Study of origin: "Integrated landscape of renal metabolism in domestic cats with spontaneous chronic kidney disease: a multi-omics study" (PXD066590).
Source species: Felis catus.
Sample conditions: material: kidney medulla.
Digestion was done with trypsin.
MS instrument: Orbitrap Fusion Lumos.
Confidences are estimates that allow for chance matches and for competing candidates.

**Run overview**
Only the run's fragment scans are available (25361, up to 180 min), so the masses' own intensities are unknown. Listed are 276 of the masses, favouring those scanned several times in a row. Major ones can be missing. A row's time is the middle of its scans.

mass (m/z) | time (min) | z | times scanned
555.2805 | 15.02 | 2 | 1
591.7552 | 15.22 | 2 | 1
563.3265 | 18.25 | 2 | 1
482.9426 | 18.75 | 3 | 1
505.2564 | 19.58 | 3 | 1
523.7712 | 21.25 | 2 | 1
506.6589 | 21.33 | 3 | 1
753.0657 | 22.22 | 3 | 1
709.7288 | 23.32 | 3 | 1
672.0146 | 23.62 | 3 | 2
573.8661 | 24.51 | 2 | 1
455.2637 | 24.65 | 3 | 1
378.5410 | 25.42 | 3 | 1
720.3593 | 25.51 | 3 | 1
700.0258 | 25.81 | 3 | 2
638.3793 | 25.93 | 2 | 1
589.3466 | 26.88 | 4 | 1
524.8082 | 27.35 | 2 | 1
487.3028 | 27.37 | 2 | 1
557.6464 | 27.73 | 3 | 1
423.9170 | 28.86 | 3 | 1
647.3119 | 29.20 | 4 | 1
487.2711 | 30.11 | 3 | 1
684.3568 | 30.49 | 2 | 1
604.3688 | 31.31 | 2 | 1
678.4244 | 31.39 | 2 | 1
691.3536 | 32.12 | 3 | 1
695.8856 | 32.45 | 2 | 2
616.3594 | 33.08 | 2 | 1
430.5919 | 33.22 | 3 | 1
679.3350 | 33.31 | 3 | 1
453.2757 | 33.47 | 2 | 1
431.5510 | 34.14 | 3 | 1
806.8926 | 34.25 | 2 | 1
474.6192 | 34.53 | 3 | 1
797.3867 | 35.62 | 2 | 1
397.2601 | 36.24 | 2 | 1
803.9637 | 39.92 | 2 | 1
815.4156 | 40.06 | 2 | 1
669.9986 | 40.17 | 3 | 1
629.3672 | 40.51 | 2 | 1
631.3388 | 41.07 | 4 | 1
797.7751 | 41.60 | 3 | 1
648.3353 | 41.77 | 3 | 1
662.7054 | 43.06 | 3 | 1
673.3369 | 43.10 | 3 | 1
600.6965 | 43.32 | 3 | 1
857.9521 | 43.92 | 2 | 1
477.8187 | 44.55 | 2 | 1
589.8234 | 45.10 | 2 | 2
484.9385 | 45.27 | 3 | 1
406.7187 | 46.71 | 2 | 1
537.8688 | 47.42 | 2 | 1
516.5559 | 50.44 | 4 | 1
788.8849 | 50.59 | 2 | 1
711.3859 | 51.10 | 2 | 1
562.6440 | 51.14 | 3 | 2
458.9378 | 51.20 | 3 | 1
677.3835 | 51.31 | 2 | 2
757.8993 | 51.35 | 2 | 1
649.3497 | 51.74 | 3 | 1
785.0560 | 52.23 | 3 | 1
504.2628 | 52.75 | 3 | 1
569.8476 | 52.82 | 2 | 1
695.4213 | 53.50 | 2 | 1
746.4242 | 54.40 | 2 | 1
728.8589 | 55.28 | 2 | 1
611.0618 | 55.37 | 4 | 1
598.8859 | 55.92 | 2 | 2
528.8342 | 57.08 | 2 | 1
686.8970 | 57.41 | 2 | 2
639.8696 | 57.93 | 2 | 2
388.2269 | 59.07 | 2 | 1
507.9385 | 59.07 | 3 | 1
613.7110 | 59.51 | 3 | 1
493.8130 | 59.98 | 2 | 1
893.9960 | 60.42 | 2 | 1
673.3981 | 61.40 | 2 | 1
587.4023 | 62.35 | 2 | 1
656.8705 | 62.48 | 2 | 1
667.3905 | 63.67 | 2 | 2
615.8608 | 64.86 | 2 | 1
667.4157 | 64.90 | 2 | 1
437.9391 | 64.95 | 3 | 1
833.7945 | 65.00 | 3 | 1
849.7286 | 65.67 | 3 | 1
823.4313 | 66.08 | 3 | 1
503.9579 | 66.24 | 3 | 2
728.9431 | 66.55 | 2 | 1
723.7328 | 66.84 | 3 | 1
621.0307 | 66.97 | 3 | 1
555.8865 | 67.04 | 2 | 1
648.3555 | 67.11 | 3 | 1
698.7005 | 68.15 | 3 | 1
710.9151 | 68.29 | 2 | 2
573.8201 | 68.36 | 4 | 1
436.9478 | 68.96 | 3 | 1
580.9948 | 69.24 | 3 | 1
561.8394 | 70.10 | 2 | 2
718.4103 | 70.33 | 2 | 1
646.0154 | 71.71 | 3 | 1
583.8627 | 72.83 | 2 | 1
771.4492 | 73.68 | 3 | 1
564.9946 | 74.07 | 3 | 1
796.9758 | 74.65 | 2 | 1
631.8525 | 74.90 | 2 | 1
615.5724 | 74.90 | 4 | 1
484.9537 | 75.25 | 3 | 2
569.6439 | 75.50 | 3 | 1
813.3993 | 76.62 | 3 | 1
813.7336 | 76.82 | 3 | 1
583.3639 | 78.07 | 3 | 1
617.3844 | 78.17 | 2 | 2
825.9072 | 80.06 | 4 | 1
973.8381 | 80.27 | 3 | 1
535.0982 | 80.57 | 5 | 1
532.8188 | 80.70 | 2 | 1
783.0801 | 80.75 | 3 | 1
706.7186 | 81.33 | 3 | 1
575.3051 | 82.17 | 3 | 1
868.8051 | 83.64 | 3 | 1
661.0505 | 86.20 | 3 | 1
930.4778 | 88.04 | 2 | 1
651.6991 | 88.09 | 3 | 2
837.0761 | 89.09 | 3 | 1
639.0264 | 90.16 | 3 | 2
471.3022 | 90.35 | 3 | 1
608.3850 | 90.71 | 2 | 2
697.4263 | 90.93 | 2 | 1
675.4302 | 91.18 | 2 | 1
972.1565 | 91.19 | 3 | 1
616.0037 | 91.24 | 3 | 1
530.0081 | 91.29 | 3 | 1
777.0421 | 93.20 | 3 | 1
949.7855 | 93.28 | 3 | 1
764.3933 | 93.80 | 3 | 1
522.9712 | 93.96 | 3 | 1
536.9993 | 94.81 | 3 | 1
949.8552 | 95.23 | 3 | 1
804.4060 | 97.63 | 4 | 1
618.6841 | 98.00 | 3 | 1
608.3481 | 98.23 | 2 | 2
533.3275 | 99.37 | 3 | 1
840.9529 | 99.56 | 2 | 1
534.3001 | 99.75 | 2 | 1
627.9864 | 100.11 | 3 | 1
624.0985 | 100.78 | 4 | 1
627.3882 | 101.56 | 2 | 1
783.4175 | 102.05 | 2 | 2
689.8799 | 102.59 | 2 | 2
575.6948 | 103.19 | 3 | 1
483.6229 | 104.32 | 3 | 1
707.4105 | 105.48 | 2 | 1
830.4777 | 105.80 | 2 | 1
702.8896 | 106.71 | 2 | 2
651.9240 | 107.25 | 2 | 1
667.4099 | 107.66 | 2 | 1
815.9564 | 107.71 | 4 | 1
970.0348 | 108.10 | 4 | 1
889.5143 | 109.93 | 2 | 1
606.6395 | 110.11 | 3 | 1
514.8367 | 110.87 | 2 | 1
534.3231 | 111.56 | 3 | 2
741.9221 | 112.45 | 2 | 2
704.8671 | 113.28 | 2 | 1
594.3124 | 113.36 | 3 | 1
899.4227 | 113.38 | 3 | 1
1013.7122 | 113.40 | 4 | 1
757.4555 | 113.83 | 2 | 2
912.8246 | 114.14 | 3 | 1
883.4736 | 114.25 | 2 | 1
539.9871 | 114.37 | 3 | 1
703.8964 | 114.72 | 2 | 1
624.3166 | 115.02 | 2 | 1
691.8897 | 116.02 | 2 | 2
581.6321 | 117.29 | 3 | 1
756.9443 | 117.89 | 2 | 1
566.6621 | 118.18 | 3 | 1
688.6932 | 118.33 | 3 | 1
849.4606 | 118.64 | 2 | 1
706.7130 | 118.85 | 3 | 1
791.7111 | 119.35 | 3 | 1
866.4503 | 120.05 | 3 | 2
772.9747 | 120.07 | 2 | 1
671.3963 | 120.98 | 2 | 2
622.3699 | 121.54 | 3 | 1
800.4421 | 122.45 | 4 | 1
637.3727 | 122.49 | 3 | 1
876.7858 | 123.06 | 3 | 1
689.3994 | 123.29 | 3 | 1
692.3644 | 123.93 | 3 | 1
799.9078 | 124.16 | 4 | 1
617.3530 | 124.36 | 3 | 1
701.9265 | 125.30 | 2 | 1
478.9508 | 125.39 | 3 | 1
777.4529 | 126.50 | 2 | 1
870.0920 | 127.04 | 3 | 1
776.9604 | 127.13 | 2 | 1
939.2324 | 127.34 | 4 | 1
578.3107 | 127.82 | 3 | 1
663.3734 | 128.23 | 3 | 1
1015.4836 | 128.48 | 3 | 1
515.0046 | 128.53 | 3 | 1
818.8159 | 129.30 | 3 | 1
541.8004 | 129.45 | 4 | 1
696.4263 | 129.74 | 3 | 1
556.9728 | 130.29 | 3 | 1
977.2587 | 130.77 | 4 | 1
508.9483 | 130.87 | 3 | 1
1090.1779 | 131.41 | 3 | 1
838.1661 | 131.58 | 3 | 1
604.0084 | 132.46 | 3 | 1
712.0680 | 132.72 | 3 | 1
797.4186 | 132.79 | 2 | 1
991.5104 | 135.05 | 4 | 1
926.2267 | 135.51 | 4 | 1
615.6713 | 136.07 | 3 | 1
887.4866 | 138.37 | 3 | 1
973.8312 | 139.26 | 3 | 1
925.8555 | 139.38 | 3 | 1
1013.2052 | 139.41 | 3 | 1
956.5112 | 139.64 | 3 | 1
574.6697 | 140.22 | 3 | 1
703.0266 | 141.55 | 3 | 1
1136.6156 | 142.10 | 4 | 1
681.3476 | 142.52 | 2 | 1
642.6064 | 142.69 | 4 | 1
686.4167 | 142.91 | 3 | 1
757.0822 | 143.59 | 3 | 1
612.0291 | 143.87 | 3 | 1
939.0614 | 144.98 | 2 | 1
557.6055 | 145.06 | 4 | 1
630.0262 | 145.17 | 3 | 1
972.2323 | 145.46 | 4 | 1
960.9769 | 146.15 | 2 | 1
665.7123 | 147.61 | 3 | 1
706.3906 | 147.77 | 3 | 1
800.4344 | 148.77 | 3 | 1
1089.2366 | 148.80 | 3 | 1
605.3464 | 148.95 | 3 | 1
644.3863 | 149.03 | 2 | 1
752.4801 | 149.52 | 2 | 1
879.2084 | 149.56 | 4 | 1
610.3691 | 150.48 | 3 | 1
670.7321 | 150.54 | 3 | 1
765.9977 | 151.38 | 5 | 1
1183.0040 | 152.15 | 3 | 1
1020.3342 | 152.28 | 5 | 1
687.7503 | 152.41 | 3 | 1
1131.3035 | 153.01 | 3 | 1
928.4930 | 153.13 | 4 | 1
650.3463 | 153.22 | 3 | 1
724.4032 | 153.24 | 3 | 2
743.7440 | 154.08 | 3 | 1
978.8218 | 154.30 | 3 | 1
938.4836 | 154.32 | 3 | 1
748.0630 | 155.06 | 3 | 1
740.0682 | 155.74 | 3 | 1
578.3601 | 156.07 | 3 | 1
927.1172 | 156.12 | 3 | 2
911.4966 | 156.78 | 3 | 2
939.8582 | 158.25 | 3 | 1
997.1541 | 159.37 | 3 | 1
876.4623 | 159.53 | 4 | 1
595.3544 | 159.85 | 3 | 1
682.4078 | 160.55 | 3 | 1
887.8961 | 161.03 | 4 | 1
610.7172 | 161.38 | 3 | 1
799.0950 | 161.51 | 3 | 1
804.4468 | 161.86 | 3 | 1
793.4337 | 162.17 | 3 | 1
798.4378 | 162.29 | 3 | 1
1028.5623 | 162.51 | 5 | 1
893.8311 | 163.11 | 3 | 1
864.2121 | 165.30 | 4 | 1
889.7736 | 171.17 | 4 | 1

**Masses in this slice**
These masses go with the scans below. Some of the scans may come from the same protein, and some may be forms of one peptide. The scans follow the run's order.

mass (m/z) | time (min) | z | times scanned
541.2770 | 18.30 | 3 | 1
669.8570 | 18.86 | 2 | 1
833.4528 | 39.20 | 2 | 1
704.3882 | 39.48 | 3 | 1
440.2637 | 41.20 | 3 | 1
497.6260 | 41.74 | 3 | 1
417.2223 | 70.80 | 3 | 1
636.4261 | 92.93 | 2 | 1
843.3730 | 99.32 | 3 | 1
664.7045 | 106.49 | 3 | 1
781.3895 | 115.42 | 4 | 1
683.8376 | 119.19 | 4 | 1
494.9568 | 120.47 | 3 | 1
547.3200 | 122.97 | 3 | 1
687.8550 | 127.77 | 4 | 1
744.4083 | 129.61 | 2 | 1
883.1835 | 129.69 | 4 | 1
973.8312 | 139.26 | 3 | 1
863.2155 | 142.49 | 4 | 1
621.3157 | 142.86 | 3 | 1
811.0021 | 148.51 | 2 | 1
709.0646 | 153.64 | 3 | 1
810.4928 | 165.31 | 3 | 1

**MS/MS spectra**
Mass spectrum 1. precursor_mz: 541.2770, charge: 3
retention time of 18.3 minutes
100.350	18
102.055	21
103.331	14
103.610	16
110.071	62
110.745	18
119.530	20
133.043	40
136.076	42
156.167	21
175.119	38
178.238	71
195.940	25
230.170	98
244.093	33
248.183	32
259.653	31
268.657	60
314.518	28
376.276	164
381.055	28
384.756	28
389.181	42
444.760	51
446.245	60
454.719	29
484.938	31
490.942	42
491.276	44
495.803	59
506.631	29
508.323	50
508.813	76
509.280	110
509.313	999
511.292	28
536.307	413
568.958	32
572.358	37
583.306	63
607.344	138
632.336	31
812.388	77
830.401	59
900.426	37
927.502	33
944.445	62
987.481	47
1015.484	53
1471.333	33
Hits:
1. NELRDTTNAAC[Carbamidomethyl]K[TMT6plex], 0.99
Annotated peaks: 102.055 = immonium E; 133.043 = immonium C(cam); 230.170 = whole tag; 244.093 = b(2); 268.657 = y(2)++; 376.276 = y(1); 536.307 = y(2); 607.344 = y(3); 812.388 = b(7)-H2O; 830.401 = b(7); 944.445 = b(8); 987.481 = a(9); 1015.484 = b(9)

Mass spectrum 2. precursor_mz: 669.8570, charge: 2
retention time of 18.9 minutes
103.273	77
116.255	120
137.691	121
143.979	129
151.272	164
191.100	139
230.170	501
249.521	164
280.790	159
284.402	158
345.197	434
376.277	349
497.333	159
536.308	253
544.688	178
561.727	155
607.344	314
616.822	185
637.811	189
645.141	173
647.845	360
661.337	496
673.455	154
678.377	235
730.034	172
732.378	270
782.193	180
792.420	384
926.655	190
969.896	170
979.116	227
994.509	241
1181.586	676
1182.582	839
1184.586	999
Against scan 1, this peptide measures about 283.11 Da lighter. Shared peaks include that scan's y(1), y(2) and y(3). Moved by the same mass: that scan's b(8) to 661.337 (b(4) here), b(9) to 732.378 (b(5) here).
Hits:
1. [TMT6plex]-DTTNAAC[Carbamidomethyl]K[TMT6plex], 0.99
Annotated peaks: 230.170 = whole tag; 345.197 = b(1); 376.277 = y(1); 536.308 = y(2); 607.344 = y(3); 661.337 = b(4); 678.377 = y(4); 732.378 = b(5); 792.420 = y(5); 994.509 = y(7)

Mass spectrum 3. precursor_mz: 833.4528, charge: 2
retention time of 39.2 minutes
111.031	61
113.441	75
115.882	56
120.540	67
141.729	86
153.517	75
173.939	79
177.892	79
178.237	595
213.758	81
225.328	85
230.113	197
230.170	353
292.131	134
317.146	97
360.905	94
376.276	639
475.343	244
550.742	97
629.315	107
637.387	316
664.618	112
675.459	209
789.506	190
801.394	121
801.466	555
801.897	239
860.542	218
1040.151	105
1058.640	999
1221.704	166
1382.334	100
Hits: unidentified

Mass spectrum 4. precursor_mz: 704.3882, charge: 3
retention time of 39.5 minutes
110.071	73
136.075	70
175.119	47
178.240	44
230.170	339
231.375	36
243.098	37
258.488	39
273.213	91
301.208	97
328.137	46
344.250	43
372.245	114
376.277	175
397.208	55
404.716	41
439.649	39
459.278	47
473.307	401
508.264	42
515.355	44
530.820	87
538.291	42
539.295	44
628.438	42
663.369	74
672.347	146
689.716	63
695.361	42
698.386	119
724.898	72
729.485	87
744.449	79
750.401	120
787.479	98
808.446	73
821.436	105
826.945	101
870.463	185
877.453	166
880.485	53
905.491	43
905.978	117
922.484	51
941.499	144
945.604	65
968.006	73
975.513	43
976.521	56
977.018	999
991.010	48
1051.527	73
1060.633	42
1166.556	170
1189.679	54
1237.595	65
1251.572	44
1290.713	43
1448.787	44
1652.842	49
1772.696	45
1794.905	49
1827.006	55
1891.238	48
Hits:
1. [TMT6plex]-AASGFSATEDAQTLRK[TMT6plex], 0.99
Annotated peaks: 230.170 = whole tag; 273.213 = a(1); 301.208 = b(1); 344.250 = a(2); 372.245 = b(2); 376.277 = y(1); 459.278 = b(3); 473.307 = y(6)++; 515.355 = y(2)-NH3; 530.820 = y(7)++; 628.438 = y(3)-NH3; 663.369 = b(5); 698.386 = parent-H2O+++; 724.898 = y(11)++; 729.485 = y(4)-NH3; 750.401 = b(6); 821.436 = b(7); 826.945 = y(13)++; 870.463 = y(14)++; 905.978 = y(15)++; 922.484 = b(8); 945.604 = y(6); 1051.527 = b(9); 1060.633 = y(7); 1166.556 = b(10); 1189.679 = y(8); 1237.595 = b(11); 1290.713 = y(9); 1448.787 = y(11)

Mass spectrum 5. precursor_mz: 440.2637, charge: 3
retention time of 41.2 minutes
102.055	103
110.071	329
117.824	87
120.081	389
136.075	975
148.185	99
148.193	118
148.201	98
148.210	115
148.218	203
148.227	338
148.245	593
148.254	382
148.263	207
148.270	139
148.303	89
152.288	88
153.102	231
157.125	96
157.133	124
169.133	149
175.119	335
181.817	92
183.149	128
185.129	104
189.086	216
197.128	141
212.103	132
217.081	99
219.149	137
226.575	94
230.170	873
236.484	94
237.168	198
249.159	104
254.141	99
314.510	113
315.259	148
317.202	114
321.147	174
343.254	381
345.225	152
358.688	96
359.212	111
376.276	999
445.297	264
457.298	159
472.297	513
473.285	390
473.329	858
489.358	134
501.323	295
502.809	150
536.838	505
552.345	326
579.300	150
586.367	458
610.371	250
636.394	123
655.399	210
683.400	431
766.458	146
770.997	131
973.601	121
Hits:
1. [TMT6plex]-IEPNYPK[TMT6plex], 0.95
Annotated peaks: 102.055 = immonium E; 136.075 = immonium Y; 230.170 = whole tag; 237.168 = y(2)++; 315.259 = a(1); 343.254 = b(1); 376.276 = y(1); 472.297 = b(2); 473.329 = y(2); 636.394 = y(3); 655.399 = a(4); 683.400 = b(4)

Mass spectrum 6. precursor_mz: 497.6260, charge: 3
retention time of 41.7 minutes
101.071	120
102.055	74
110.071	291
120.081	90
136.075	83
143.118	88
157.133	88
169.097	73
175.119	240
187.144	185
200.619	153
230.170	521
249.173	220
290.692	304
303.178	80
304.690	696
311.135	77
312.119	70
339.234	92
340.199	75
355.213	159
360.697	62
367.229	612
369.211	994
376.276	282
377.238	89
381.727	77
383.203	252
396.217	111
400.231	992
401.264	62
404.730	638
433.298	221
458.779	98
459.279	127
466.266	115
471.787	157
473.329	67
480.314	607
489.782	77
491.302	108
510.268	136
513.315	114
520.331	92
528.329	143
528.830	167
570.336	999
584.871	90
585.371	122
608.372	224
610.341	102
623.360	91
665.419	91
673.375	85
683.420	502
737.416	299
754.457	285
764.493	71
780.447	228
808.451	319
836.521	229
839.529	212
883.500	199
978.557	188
Hits:
1. [TMT6plex]-HLQEALGLPAGR, 0.99
Annotated peaks: 101.071 = immonium Q; 102.055 = immonium E; 110.071 = immonium H; 169.097 = int. PA; 175.119 = y(1); 200.619 = y(4)++; 230.170 = whole tag; 303.178 = y(3); 304.690 = b(3)++; 339.234 = a(1); 360.697 = b(4)-NH3++; 367.229 = b(1); 369.211 = b(4)++; 383.203 = y(4)-NH3; 396.217 = b(5)-NH3++; 400.231 = y(4); 404.730 = b(5)++; 480.314 = b(2); 489.782 = b(7)++; 513.315 = y(5); 570.336 = y(6); 608.372 = b(3); 683.420 = y(7); 737.416 = b(4); 754.457 = y(8); 808.451 = b(5); 883.500 = y(9); 978.557 = b(7)

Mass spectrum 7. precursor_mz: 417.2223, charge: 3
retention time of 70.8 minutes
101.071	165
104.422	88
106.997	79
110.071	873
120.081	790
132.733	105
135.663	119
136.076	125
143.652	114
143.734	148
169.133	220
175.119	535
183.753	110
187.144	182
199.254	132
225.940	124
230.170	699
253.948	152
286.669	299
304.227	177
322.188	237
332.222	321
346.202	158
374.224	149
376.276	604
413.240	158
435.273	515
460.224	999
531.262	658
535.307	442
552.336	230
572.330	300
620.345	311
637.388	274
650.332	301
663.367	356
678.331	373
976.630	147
Hits:
1. [TMT6plex]-DDAFHIFR, 0.99
Annotated peaks: 110.071 = immonium H; 120.081 = immonium F; 175.119 = y(1); 230.170 = whole tag; 286.669 = y(4)++; 322.188 = y(2); 435.273 = y(3); 460.224 = b(2); 531.262 = b(3); 572.330 = y(4); 650.332 = a(4); 678.331 = b(4)

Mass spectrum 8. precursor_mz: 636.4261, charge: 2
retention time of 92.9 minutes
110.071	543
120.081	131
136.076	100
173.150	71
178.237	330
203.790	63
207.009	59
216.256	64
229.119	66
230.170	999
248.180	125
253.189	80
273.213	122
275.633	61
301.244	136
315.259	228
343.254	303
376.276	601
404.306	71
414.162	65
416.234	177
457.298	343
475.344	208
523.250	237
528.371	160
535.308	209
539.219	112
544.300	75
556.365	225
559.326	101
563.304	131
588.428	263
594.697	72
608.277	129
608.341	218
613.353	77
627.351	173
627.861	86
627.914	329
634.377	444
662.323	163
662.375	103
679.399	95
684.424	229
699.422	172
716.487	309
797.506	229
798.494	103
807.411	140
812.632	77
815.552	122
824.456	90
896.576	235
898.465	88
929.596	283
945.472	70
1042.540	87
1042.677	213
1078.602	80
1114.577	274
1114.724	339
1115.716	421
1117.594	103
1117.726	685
Hits:
1. [TMT6plex]-LNVQLVK[TMT6plex], 0.99
Annotated peaks: 230.170 = whole tag; 315.259 = a(1); 343.254 = b(1); 376.276 = y(1); 457.298 = b(2); 475.344 = y(2); 528.371 = a(3); 556.365 = b(3); 588.428 = y(3); 627.914 = parent-NH3++; 684.424 = b(4); 716.487 = y(4); 797.506 = b(5); 815.552 = y(5); 896.576 = b(6); 929.596 = y(6)

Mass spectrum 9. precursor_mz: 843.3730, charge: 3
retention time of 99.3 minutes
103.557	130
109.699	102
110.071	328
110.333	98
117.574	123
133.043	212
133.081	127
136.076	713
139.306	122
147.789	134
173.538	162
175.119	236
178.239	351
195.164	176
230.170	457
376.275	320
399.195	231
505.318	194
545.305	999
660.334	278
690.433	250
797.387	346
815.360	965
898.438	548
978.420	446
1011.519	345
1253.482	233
Hits:
1. [TMT6plex]-FYC[Carbamidomethyl]DYC[Carbamidomethyl]DTYLTHDSPSVR, 0.99
Annotated peaks: 110.071 = immonium H; 133.043 = immonium C(cam); 136.076 = immonium Y; 175.119 = y(1); 230.170 = whole tag; 399.195 = y(7)++; 545.305 = y(5); 660.334 = y(6); 797.387 = y(7); 815.360 = b(4); 898.438 = y(8); 978.420 = b(5); 1011.519 = y(9); 1253.482 = b(7)

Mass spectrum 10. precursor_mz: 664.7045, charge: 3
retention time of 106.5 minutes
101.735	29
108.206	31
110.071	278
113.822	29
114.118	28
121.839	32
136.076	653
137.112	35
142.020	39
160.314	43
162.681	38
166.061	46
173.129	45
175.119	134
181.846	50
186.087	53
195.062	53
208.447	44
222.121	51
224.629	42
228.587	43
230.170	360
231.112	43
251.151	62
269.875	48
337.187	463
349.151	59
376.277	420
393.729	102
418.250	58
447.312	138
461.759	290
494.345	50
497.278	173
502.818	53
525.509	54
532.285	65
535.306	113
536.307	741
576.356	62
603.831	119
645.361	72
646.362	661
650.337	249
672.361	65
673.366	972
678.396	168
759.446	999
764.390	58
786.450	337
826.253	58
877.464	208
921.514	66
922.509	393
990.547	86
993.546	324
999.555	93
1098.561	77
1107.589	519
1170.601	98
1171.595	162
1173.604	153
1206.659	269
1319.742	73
Hits:
1. [TMT6plex]-TSLDLYANVIHC[Carbamidomethyl]K[TMT6plex], 0.99
Annotated peaks: 110.071 = immonium H; 136.076 = immonium Y; 186.087 = int. AN; 230.170 = whole tag; 251.151 = int. IH; 337.187 = y(3)++; 349.151 = int. YAN; 376.277 = y(1); 393.729 = y(4)++; 418.250 = b(2); 536.307 = y(2); 646.362 = b(4); 673.366 = y(3); 759.446 = b(5); 786.450 = y(4); 922.509 = b(6); 993.546 = b(7); 999.555 = y(6); 1107.589 = b(8); 1206.659 = b(9); 1319.742 = b(10)

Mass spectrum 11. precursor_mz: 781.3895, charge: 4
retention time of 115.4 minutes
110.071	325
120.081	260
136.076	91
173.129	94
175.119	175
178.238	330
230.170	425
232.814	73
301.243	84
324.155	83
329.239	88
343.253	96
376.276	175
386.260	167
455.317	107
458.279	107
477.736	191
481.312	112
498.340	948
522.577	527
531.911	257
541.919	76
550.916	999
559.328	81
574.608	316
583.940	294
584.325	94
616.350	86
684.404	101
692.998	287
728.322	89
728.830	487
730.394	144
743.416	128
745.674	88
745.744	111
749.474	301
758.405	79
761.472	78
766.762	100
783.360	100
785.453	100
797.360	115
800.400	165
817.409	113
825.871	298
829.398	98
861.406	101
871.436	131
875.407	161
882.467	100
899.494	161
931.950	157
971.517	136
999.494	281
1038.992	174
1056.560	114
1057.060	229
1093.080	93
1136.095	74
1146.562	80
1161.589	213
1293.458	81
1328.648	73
Hits:
1. [TMT6plex]-IQGC[Carbamidomethyl]EHLC[Carbamidomethyl]NDHGVIVDFNTADPLIR, 0.99
Annotated peaks: 110.071 = immonium H; 120.081 = immonium F; 175.119 = y(1); 230.170 = whole tag; 343.253 = b(1); 477.736 = b(6)++; 481.312 = y(4)-NH3; 498.340 = y(4); 531.911 = b(11)+++; 550.916 = b(12)+++; 583.940 = b(13)+++; 684.404 = y(6); 692.998 = b(16)+++; 728.830 = b(10)++; 785.453 = y(7); 797.360 = b(11)++; 817.409 = b(5); 825.871 = b(12)++; 875.407 = b(13)++; 882.467 = y(8)-NH3; 899.494 = y(8); 931.950 = b(14)++; 1038.992 = b(16)++; 1161.589 = y(10)

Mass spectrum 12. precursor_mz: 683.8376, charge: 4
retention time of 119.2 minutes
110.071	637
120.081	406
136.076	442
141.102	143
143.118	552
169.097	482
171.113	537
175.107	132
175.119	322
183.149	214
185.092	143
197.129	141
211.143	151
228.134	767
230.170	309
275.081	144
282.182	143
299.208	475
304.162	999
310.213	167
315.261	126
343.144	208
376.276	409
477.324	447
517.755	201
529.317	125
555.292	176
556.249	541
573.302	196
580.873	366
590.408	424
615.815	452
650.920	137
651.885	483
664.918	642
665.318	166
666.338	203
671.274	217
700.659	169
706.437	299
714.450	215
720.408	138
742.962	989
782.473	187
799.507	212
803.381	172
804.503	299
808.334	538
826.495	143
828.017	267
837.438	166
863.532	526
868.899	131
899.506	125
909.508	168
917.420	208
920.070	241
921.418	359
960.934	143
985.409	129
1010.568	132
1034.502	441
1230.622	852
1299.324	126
Hits:
1. AVGVPALGFSPMNC[Carbamidomethyl]TPVLLHDHDER, 0.99
Annotated peaks: 110.071 = immonium H; 120.081 = immonium F; 141.102 = int. PA-CO; 143.118 = a(2); 169.097 = int. PA; 171.113 = b(2); 175.119 = y(1); 185.092 = int. SP; 197.129 = int. VP; 228.134 = b(3); 275.081 = int. NC[Carbamidomethyl]; 282.182 = int. PAL; 304.162 = y(2); 310.213 = int. PVL; 343.144 = int. PMN; 517.755 = y(8)++; 556.249 = y(4); 573.302 = int. PALGFS; 615.815 = y(10)++; 666.338 = y(11)++; 671.274 = y(5); 803.381 = y(13)++; 808.334 = y(6); 868.899 = y(14)++; 899.506 = b(10); 917.420 = y(15)++; 921.418 = y(7); 960.934 = y(16)++; 1034.502 = y(8); 1230.622 = y(10)

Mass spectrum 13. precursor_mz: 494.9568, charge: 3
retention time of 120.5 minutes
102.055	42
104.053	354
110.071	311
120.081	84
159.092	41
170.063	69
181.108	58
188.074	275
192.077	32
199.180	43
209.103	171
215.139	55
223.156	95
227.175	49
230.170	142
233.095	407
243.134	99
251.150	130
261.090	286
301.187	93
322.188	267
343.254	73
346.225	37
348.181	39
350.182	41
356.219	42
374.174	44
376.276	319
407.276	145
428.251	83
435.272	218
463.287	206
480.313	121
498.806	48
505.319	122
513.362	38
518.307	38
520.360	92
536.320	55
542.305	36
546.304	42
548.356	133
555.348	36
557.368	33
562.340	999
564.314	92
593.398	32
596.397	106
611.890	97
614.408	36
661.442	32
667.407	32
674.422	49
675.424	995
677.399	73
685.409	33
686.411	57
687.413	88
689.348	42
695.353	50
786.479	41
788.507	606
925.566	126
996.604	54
Hits:
1. MELLAHLLGEK[TMT6plex], 0.99
Annotated peaks: 102.055 = immonium E; 104.053 = immonium M; 110.071 = immonium H; 181.108 = int. AH-CO; 199.180 = int. LL-CO; 209.103 = int. AH; 215.139 = int. EL-CO; 223.156 = int. HL-CO; 227.175 = int. LL; 230.170 = whole tag; 233.095 = a(2); 243.134 = int. EL; 251.150 = int. HL; 261.090 = b(2); 322.188 = int. LAH; 348.181 = b(6)++; 356.219 = int. ELL; 374.174 = b(3); 376.276 = y(1); 435.272 = int. LLAH; 463.287 = y(6)++; 498.806 = y(7)++; 505.319 = y(2); 555.348 = y(8)++; 562.340 = y(3); 611.890 = y(9)++; 667.407 = y(10)-H2O++; 675.424 = y(4); 695.353 = b(6); 788.507 = y(5); 925.566 = y(6); 996.604 = y(7)

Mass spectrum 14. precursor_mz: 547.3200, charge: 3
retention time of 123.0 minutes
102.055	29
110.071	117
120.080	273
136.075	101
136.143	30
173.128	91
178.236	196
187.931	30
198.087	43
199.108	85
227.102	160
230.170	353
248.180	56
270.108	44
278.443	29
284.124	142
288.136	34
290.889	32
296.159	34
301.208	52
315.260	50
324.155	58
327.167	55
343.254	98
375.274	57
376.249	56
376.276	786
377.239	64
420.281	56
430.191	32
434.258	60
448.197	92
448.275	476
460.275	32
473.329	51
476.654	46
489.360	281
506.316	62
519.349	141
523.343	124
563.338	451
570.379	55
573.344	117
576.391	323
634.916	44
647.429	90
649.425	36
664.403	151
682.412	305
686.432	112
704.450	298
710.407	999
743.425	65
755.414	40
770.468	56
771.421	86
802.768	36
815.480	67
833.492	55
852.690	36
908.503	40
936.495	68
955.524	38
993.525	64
Hits:
1. [TMT6plex]-LYGFPEGASLK[TMT6plex], 0.99
Annotated peaks: 102.055 = immonium E; 120.080 = immonium F; 136.075 = immonium Y; 199.108 = int. PE-CO; 227.102 = int. PE; 230.170 = whole tag; 284.124 = int. PEG; 315.260 = a(1); 343.254 = b(1); 376.276 = y(1); 489.360 = y(2); 506.316 = b(2); 563.338 = b(3); 576.391 = y(3); 647.429 = y(4); 682.412 = a(4); 704.450 = y(5); 710.407 = b(4); 815.480 = y(6)-H2O; 833.492 = y(6); 908.503 = a(6); 936.495 = b(6); 993.525 = b(7)

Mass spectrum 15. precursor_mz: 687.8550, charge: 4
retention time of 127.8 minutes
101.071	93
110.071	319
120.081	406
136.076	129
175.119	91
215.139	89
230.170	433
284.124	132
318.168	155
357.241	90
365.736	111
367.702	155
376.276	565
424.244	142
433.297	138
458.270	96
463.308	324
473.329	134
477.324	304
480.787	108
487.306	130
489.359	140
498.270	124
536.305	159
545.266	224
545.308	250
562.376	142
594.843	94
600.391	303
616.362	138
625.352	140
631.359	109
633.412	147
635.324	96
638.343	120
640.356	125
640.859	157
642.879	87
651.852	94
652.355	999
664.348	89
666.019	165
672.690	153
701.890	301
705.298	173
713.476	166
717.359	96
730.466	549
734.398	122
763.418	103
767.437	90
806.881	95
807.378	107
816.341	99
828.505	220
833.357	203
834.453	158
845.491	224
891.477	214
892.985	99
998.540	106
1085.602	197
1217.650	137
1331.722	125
Hits:
1. [TMT6plex]-MHHVLLEVDVLEGTLQC[Carbamidomethyl]PESGR, 0.99
Annotated peaks: 101.071 = immonium Q; 110.071 = immonium H; 175.119 = y(1); 230.170 = whole tag; 318.168 = b(3)++; 367.702 = b(4)++; 424.244 = b(5)++; 480.787 = b(6)++; 498.270 = b(2); 536.305 = b(7)-H2O++; 545.266 = y(5); 545.308 = b(7)++; 594.843 = b(8)++; 635.324 = b(3); 652.355 = b(9)++; 701.890 = b(10)++; 705.298 = y(6); 734.398 = b(4); 833.357 = y(7); 892.985 = b(14)-H2O++
Another precursor seems to contribute: [TMT6plex]-GSLLIDSSTIDPAVSK[TMT6plex], 3+, precursor 687.73. Ions: 376.276 = y(1); 463.308 = y(2); 487.306 = b(3); 562.376 = y(3); 600.391 = b(4); 633.412 = y(4); 713.476 = b(5); 730.466 = y(5); 828.505 = b(6); 845.491 = y(6); 1331.722 = b(11)

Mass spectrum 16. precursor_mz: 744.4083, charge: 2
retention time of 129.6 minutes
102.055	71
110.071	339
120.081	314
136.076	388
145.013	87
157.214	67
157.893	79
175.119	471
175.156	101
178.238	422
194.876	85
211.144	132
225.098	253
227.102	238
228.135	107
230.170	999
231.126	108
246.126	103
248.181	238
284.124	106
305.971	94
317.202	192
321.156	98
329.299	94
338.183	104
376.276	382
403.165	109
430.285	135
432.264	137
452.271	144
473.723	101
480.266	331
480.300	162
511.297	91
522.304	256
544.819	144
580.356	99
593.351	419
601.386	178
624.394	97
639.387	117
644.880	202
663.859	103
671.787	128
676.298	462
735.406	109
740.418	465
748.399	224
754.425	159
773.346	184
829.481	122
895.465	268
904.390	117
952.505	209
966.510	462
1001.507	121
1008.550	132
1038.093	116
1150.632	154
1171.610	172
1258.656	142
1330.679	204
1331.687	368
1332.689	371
Hits:
1. [TMT6plex]-SYIFPELAYR, 0.99
Annotated peaks: 102.055 = immonium E; 120.081 = immonium F; 136.076 = immonium Y; 175.119 = y(1); 230.170 = whole tag; 317.202 = b(1); 321.156 = y(2)-NH3; 338.183 = y(2); 452.271 = a(2); 480.266 = b(2); 522.304 = y(4); 593.351 = b(3); 735.406 = parent-H2O++; 740.418 = b(4); 748.399 = y(6); 895.465 = y(7); 966.510 = b(6); 1008.550 = y(8); 1150.632 = b(8); 1171.610 = y(9)

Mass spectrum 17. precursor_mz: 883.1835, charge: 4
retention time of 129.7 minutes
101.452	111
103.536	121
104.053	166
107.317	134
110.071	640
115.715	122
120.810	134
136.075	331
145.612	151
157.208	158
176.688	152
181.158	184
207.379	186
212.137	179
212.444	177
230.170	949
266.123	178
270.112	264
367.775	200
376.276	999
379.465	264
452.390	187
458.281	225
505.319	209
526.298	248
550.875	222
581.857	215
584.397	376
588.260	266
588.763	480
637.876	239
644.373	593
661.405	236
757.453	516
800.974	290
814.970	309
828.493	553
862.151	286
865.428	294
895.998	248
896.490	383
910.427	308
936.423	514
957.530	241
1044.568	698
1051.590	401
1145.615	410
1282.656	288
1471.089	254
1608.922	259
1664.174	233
Hits:
1. [TMT6plex]-AVLASM[Oxidation]DNENMHTPDIGGQGTTSEAIQDIIR, 0.70
2. [TMT6plex]-AVLASMDNENM[Oxidation]HTPDIGGQGTTSEAIQDIIR, 0.20
Annotated peaks (top candidate): 104.053 = immonium M; 110.071 = immonium H; 230.170 = whole tag; 584.397 = b(4); 644.373 = y(5); 757.453 = y(6); 828.493 = y(7); 936.423 = b(15)++; 957.530 = y(8); 1044.568 = y(9); 1145.615 = y(10)

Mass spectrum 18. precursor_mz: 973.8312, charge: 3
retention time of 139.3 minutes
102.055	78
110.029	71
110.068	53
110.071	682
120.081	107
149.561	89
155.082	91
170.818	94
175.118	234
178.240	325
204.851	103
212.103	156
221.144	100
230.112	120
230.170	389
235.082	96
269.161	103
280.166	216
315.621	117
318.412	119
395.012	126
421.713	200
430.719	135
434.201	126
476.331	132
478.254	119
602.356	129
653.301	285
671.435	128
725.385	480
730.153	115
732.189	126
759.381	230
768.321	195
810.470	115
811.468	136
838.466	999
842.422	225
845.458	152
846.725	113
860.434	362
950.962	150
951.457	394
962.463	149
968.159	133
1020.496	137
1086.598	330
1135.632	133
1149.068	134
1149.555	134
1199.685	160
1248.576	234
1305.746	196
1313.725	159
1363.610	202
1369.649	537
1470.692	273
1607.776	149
Hits:
1. [TMT6plex]-YGAFGLPVTVAHLDGQTHMLFGSDR isolated at M+1, 0.90
Annotated peaks: 110.071 = immonium H; 120.081 = immonium F; 175.118 = y(1); 230.170 = whole tag; 434.201 = y(4); 725.385 = b(5); 810.470 = a(6); 811.468 = a(6) 13C; 838.466 = b(6); 962.463 = y(8); 1135.632 = b(9); 1248.576 = y(11); 1305.746 = b(11); 1363.610 = y(12)

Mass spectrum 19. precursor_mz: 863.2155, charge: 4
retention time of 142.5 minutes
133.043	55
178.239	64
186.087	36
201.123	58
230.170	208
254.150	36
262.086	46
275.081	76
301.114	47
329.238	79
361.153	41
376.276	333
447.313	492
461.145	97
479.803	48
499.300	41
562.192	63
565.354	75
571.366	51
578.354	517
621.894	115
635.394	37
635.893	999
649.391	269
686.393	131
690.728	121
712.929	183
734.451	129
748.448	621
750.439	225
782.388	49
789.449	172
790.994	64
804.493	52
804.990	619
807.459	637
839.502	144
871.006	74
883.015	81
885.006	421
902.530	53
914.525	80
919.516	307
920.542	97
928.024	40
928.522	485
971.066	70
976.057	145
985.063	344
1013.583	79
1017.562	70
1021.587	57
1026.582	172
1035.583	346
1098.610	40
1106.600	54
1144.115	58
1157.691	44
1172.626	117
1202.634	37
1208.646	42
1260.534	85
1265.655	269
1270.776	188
Hits:
1. [TMT6plex]-VLEDNK[TMT6plex]LPGAIC[Carbamidomethyl]SLTC[Carbamidomethyl]GGADIGTAMAK[TMT6plex], 0.99
Annotated peaks: 133.043 = immonium C(cam); 186.087 = int. GGA; 201.123 = int. SL; 230.170 = whole tag; 262.086 = int. TC[Carbamidomethyl]; 275.081 = int. C[Carbamidomethyl]GG; 301.114 = int. GGAD; 329.238 = b(1); 361.153 = int. IC[Carbamidomethyl]S; 376.276 = y(1); 447.313 = y(2); 571.366 = b(3); 578.354 = y(3); 635.893 = b(7)++; 649.391 = y(4); 686.393 = b(4); 712.929 = b(9)++; 748.448 = b(10)++; 750.439 = y(5); 789.449 = y(6)-H2O; 804.990 = b(11)++; 807.459 = y(6); 885.006 = b(12)++; 902.530 = y(7)-H2O; 919.516 = b(13)-H2O++; 920.542 = y(7); 928.522 = b(13)++; 976.057 = b(14)-H2O++; 985.063 = b(14)++; 1017.562 = y(8)-H2O; 1026.582 = b(15)-H2O++; 1106.600 = y(9); 1144.115 = b(17)++; 1157.691 = b(6); 1172.626 = b(18)++; 1202.634 = y(11)-H2O; 1265.655 = b(20)++; 1270.776 = b(7)

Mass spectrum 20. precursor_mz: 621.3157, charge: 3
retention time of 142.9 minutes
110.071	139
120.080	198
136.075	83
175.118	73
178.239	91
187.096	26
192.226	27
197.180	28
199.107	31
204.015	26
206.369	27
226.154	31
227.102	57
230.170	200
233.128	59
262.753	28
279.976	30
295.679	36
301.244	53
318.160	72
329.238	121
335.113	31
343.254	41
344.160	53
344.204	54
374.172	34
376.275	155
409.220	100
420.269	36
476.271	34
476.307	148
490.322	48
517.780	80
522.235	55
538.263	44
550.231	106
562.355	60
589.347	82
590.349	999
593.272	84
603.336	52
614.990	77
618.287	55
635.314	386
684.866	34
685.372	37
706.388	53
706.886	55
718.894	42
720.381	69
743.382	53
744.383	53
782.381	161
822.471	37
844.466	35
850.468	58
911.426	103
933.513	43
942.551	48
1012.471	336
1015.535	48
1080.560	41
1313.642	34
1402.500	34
Hits:
1. [TMT6plex]-VFNPYTEFPEFSR, 0.99
Annotated peaks: 120.080 = immonium F; 136.075 = immonium Y; 175.118 = y(1); 199.107 = int. PE-CO; 227.102 = int. PE; 230.170 = whole tag; 301.244 = a(1); 318.160 = y(5)++; 329.238 = b(1); 374.172 = int. EFP; 409.220 = y(3); 476.307 = b(2); 522.235 = int. FNPY; 538.263 = y(4); 562.355 = a(3); 590.349 = b(3); 618.287 = y(5)-NH3; 635.314 = y(5); 782.381 = y(6); 822.471 = a(5); 850.468 = b(5); 911.426 = y(7); 933.513 = b(6)-H2O; 1012.471 = y(8); 1080.560 = b(7)

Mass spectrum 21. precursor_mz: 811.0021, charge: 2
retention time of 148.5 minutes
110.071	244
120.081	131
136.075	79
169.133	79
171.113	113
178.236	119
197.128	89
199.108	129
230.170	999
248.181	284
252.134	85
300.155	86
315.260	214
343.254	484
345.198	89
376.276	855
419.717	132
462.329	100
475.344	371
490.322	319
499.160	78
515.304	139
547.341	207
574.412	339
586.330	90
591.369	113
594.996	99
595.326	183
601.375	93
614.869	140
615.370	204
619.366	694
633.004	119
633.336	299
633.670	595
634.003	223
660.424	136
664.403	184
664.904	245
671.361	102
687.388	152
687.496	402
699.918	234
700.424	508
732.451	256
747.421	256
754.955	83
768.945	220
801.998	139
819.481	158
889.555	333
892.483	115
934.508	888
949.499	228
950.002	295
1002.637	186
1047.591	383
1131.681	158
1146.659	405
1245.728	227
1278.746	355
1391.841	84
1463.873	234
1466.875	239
Hits:
1. [TMT6plex]-LFEISDIVVK[TMT6plex], 0.99
Annotated peaks: 120.081 = immonium F; 230.170 = whole tag; 315.260 = a(1); 343.254 = b(1); 376.276 = y(1); 462.329 = a(2); 475.344 = y(2); 490.322 = b(2); 574.412 = y(3); 591.369 = a(3); 619.366 = b(3); 687.496 = y(4); 732.451 = b(4); 801.998 = parent-H2O++; 819.481 = b(5); 889.555 = y(6); 934.508 = b(6); 1002.637 = y(7); 1047.591 = b(7); 1131.681 = y(8); 1146.659 = b(8); 1245.728 = b(9); 1278.746 = y(9)

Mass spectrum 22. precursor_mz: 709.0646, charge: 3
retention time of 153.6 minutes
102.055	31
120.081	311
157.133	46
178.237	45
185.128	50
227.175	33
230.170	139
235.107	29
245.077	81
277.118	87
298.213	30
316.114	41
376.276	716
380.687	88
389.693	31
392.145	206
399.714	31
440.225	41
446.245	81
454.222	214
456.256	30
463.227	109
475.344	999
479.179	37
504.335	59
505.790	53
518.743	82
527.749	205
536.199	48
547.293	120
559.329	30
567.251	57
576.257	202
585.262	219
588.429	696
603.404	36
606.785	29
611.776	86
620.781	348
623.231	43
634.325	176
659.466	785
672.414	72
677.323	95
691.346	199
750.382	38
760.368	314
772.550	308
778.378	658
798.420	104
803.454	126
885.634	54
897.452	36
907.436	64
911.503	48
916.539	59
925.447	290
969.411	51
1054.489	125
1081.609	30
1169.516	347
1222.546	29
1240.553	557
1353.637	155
Hits:
1. [TMT6plex]-SETSGSFEDALLAIVK[TMT6plex], 0.99
Annotated peaks: 102.055 = immonium E; 120.081 = immonium F; 157.133 = int. AL-CO; 185.128 = int. AL; 227.175 = int. LL; 230.170 = whole tag; 235.107 = int. SF; 245.077 = int. ED; 277.118 = int. FE; 298.213 = int. ALL; 316.114 = int. EDA; 376.276 = y(1); 392.145 = int. FED; 446.245 = b(2); 475.344 = y(2); 479.179 = int. SFED; 547.293 = b(3); 588.429 = y(3); 634.325 = b(4); 659.466 = y(4); 691.346 = b(5); 750.382 = a(6); 760.368 = b(6)-H2O; 772.550 = y(5); 778.378 = b(6); 885.634 = y(6); 897.452 = a(7); 907.436 = b(7)-H2O; 925.447 = b(7); 1054.489 = b(8); 1169.516 = b(9); 1222.546 = b(10)-H2O; 1240.553 = b(10); 1353.637 = b(11)

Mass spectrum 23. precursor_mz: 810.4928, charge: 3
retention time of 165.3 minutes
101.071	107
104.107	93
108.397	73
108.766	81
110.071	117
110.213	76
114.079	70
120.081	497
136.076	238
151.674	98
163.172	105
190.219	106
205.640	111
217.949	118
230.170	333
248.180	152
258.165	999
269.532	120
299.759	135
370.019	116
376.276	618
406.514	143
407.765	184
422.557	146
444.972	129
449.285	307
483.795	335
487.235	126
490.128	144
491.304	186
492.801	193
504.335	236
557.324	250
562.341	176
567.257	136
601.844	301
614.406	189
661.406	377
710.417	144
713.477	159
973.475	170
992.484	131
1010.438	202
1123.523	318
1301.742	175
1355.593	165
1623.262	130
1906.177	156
Hits:
1. [TMT6plex]-TGIIVTTSEAVLLQLVADK[TMT6plex], 0.90
Annotated peaks: 101.071 = immonium Q; 230.170 = whole tag; 376.276 = y(1); 491.304 = y(2); 562.341 = y(3); 614.406 = b(4); 661.406 = y(4); 713.477 = b(5); 1301.742 = b(11)

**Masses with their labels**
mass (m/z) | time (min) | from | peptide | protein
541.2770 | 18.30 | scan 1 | NELRDTTNAAC[Carbamidomethyl]K[TMT6plex] | GSTK1
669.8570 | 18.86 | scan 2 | [TMT6plex]-DTTNAAC[Carbamidomethyl]K[TMT6plex] | GSTK1
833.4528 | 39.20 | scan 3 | unknown | -
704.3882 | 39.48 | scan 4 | [TMT6plex]-AASGFSATEDAQTLRK[TMT6plex] | ANXA5
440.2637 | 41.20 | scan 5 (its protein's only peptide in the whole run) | [TMT6plex]-IEPNYPK[TMT6plex] | CORO2B (rests on one peptide)
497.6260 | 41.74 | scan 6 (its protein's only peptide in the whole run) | [TMT6plex]-HLQEALGLPAGR | CLEC11A (rests on one peptide)
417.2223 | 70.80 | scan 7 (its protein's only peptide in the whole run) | [TMT6plex]-DDAFHIFR | SLC5A11 (rests on one peptide)
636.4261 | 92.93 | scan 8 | [TMT6plex]-LNVQLVK[TMT6plex] | PHYH
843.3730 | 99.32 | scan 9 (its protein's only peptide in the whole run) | [TMT6plex]-FYC[Carbamidomethyl]DYC[Carbamidomethyl]DTYLTHDSPSVR | SNRPC (rests on one peptide)
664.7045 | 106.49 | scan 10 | [TMT6plex]-TSLDLYANVIHC[Carbamidomethyl]K[TMT6plex] | IDH3G
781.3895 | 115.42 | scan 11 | [TMT6plex]-IQGC[Carbamidomethyl]EHLC[Carbamidomethyl]NDHGVIVDFNTADPLIR | TNS3
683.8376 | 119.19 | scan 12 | AVGVPALGFSPMNC[Carbamidomethyl]TPVLLHDHDER | GFUS
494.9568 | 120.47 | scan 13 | MELLAHLLGEK[TMT6plex] | a variant or close relative of GSTK1
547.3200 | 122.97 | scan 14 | [TMT6plex]-LYGFPEGASLK[TMT6plex] | PHYH
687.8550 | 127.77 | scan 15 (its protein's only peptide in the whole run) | [TMT6plex]-MHHVLLEVDVLEGTLQC[Carbamidomethyl]PESGR | TRMT112 (rests on one peptide)
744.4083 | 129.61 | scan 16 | [TMT6plex]-SYIFPELAYR | FARSB
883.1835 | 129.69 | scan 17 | [TMT6plex]-AVLASM[Oxidation]DNENMHTPDIGGQGTTSEAIQDIIR (site uncertain) | IDH3G
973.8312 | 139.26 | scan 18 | [TMT6plex]-YGAFGLPVTVAHLDGQTHMLFGSDR isolated at M+1 | GSTK1
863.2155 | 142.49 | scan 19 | [TMT6plex]-VLEDNK[TMT6plex]LPGAIC[Carbamidomethyl]SLTC[Carbamidomethyl]GGADIGTAMAK[TMT6plex] | ALDH7A1
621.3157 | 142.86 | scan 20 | [TMT6plex]-VFNPYTEFPEFSR | EF-hand domain family member D1 (A0ABI7YDQ4)
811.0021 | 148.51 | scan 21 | [TMT6plex]-LFEISDIVVK[TMT6plex] | FARSB
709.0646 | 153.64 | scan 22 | [TMT6plex]-SETSGSFEDALLAIVK[TMT6plex] | ANXA5
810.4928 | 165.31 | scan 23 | [TMT6plex]-TGIIVTTSEAVLLQLVADK[TMT6plex] | ISOC1

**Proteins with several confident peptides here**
- Scans 1, 2, 13 and 18: 4 peptides of DSBA-like thioredoxin domain-containing protein (GSTK1, A0ABI7Y9V5) or of its close relatives.
- Scans 4 and 22: 2 peptides of Annexin (ANXA5, A0ABI7ZFW7). These scans cover residues 31-46 and 247-262 of its 340 residues.
- Scans 8 and 14: 2 peptides of phytanoyl-CoA dioxygenase (PHYH, A0ABI7XLP3). These scans cover residues 283-293 and 298-304 of its 310 residues.
- Scans 10 and 17: 2 peptides of Isocitrate dehydrogenase [NAD] subunit, mitochondrial (IDH3G, A0ABI7VT04). These scans cover residues 135-147 and 349-379 of its 391 residues.
- Scans 16 and 21: 2 peptides of Phenylalanine--tRNA ligase beta subunit (FARSB, A0ABI7ZBD6). These scans cover residues 296-305 and 474-483 of its 589 residues.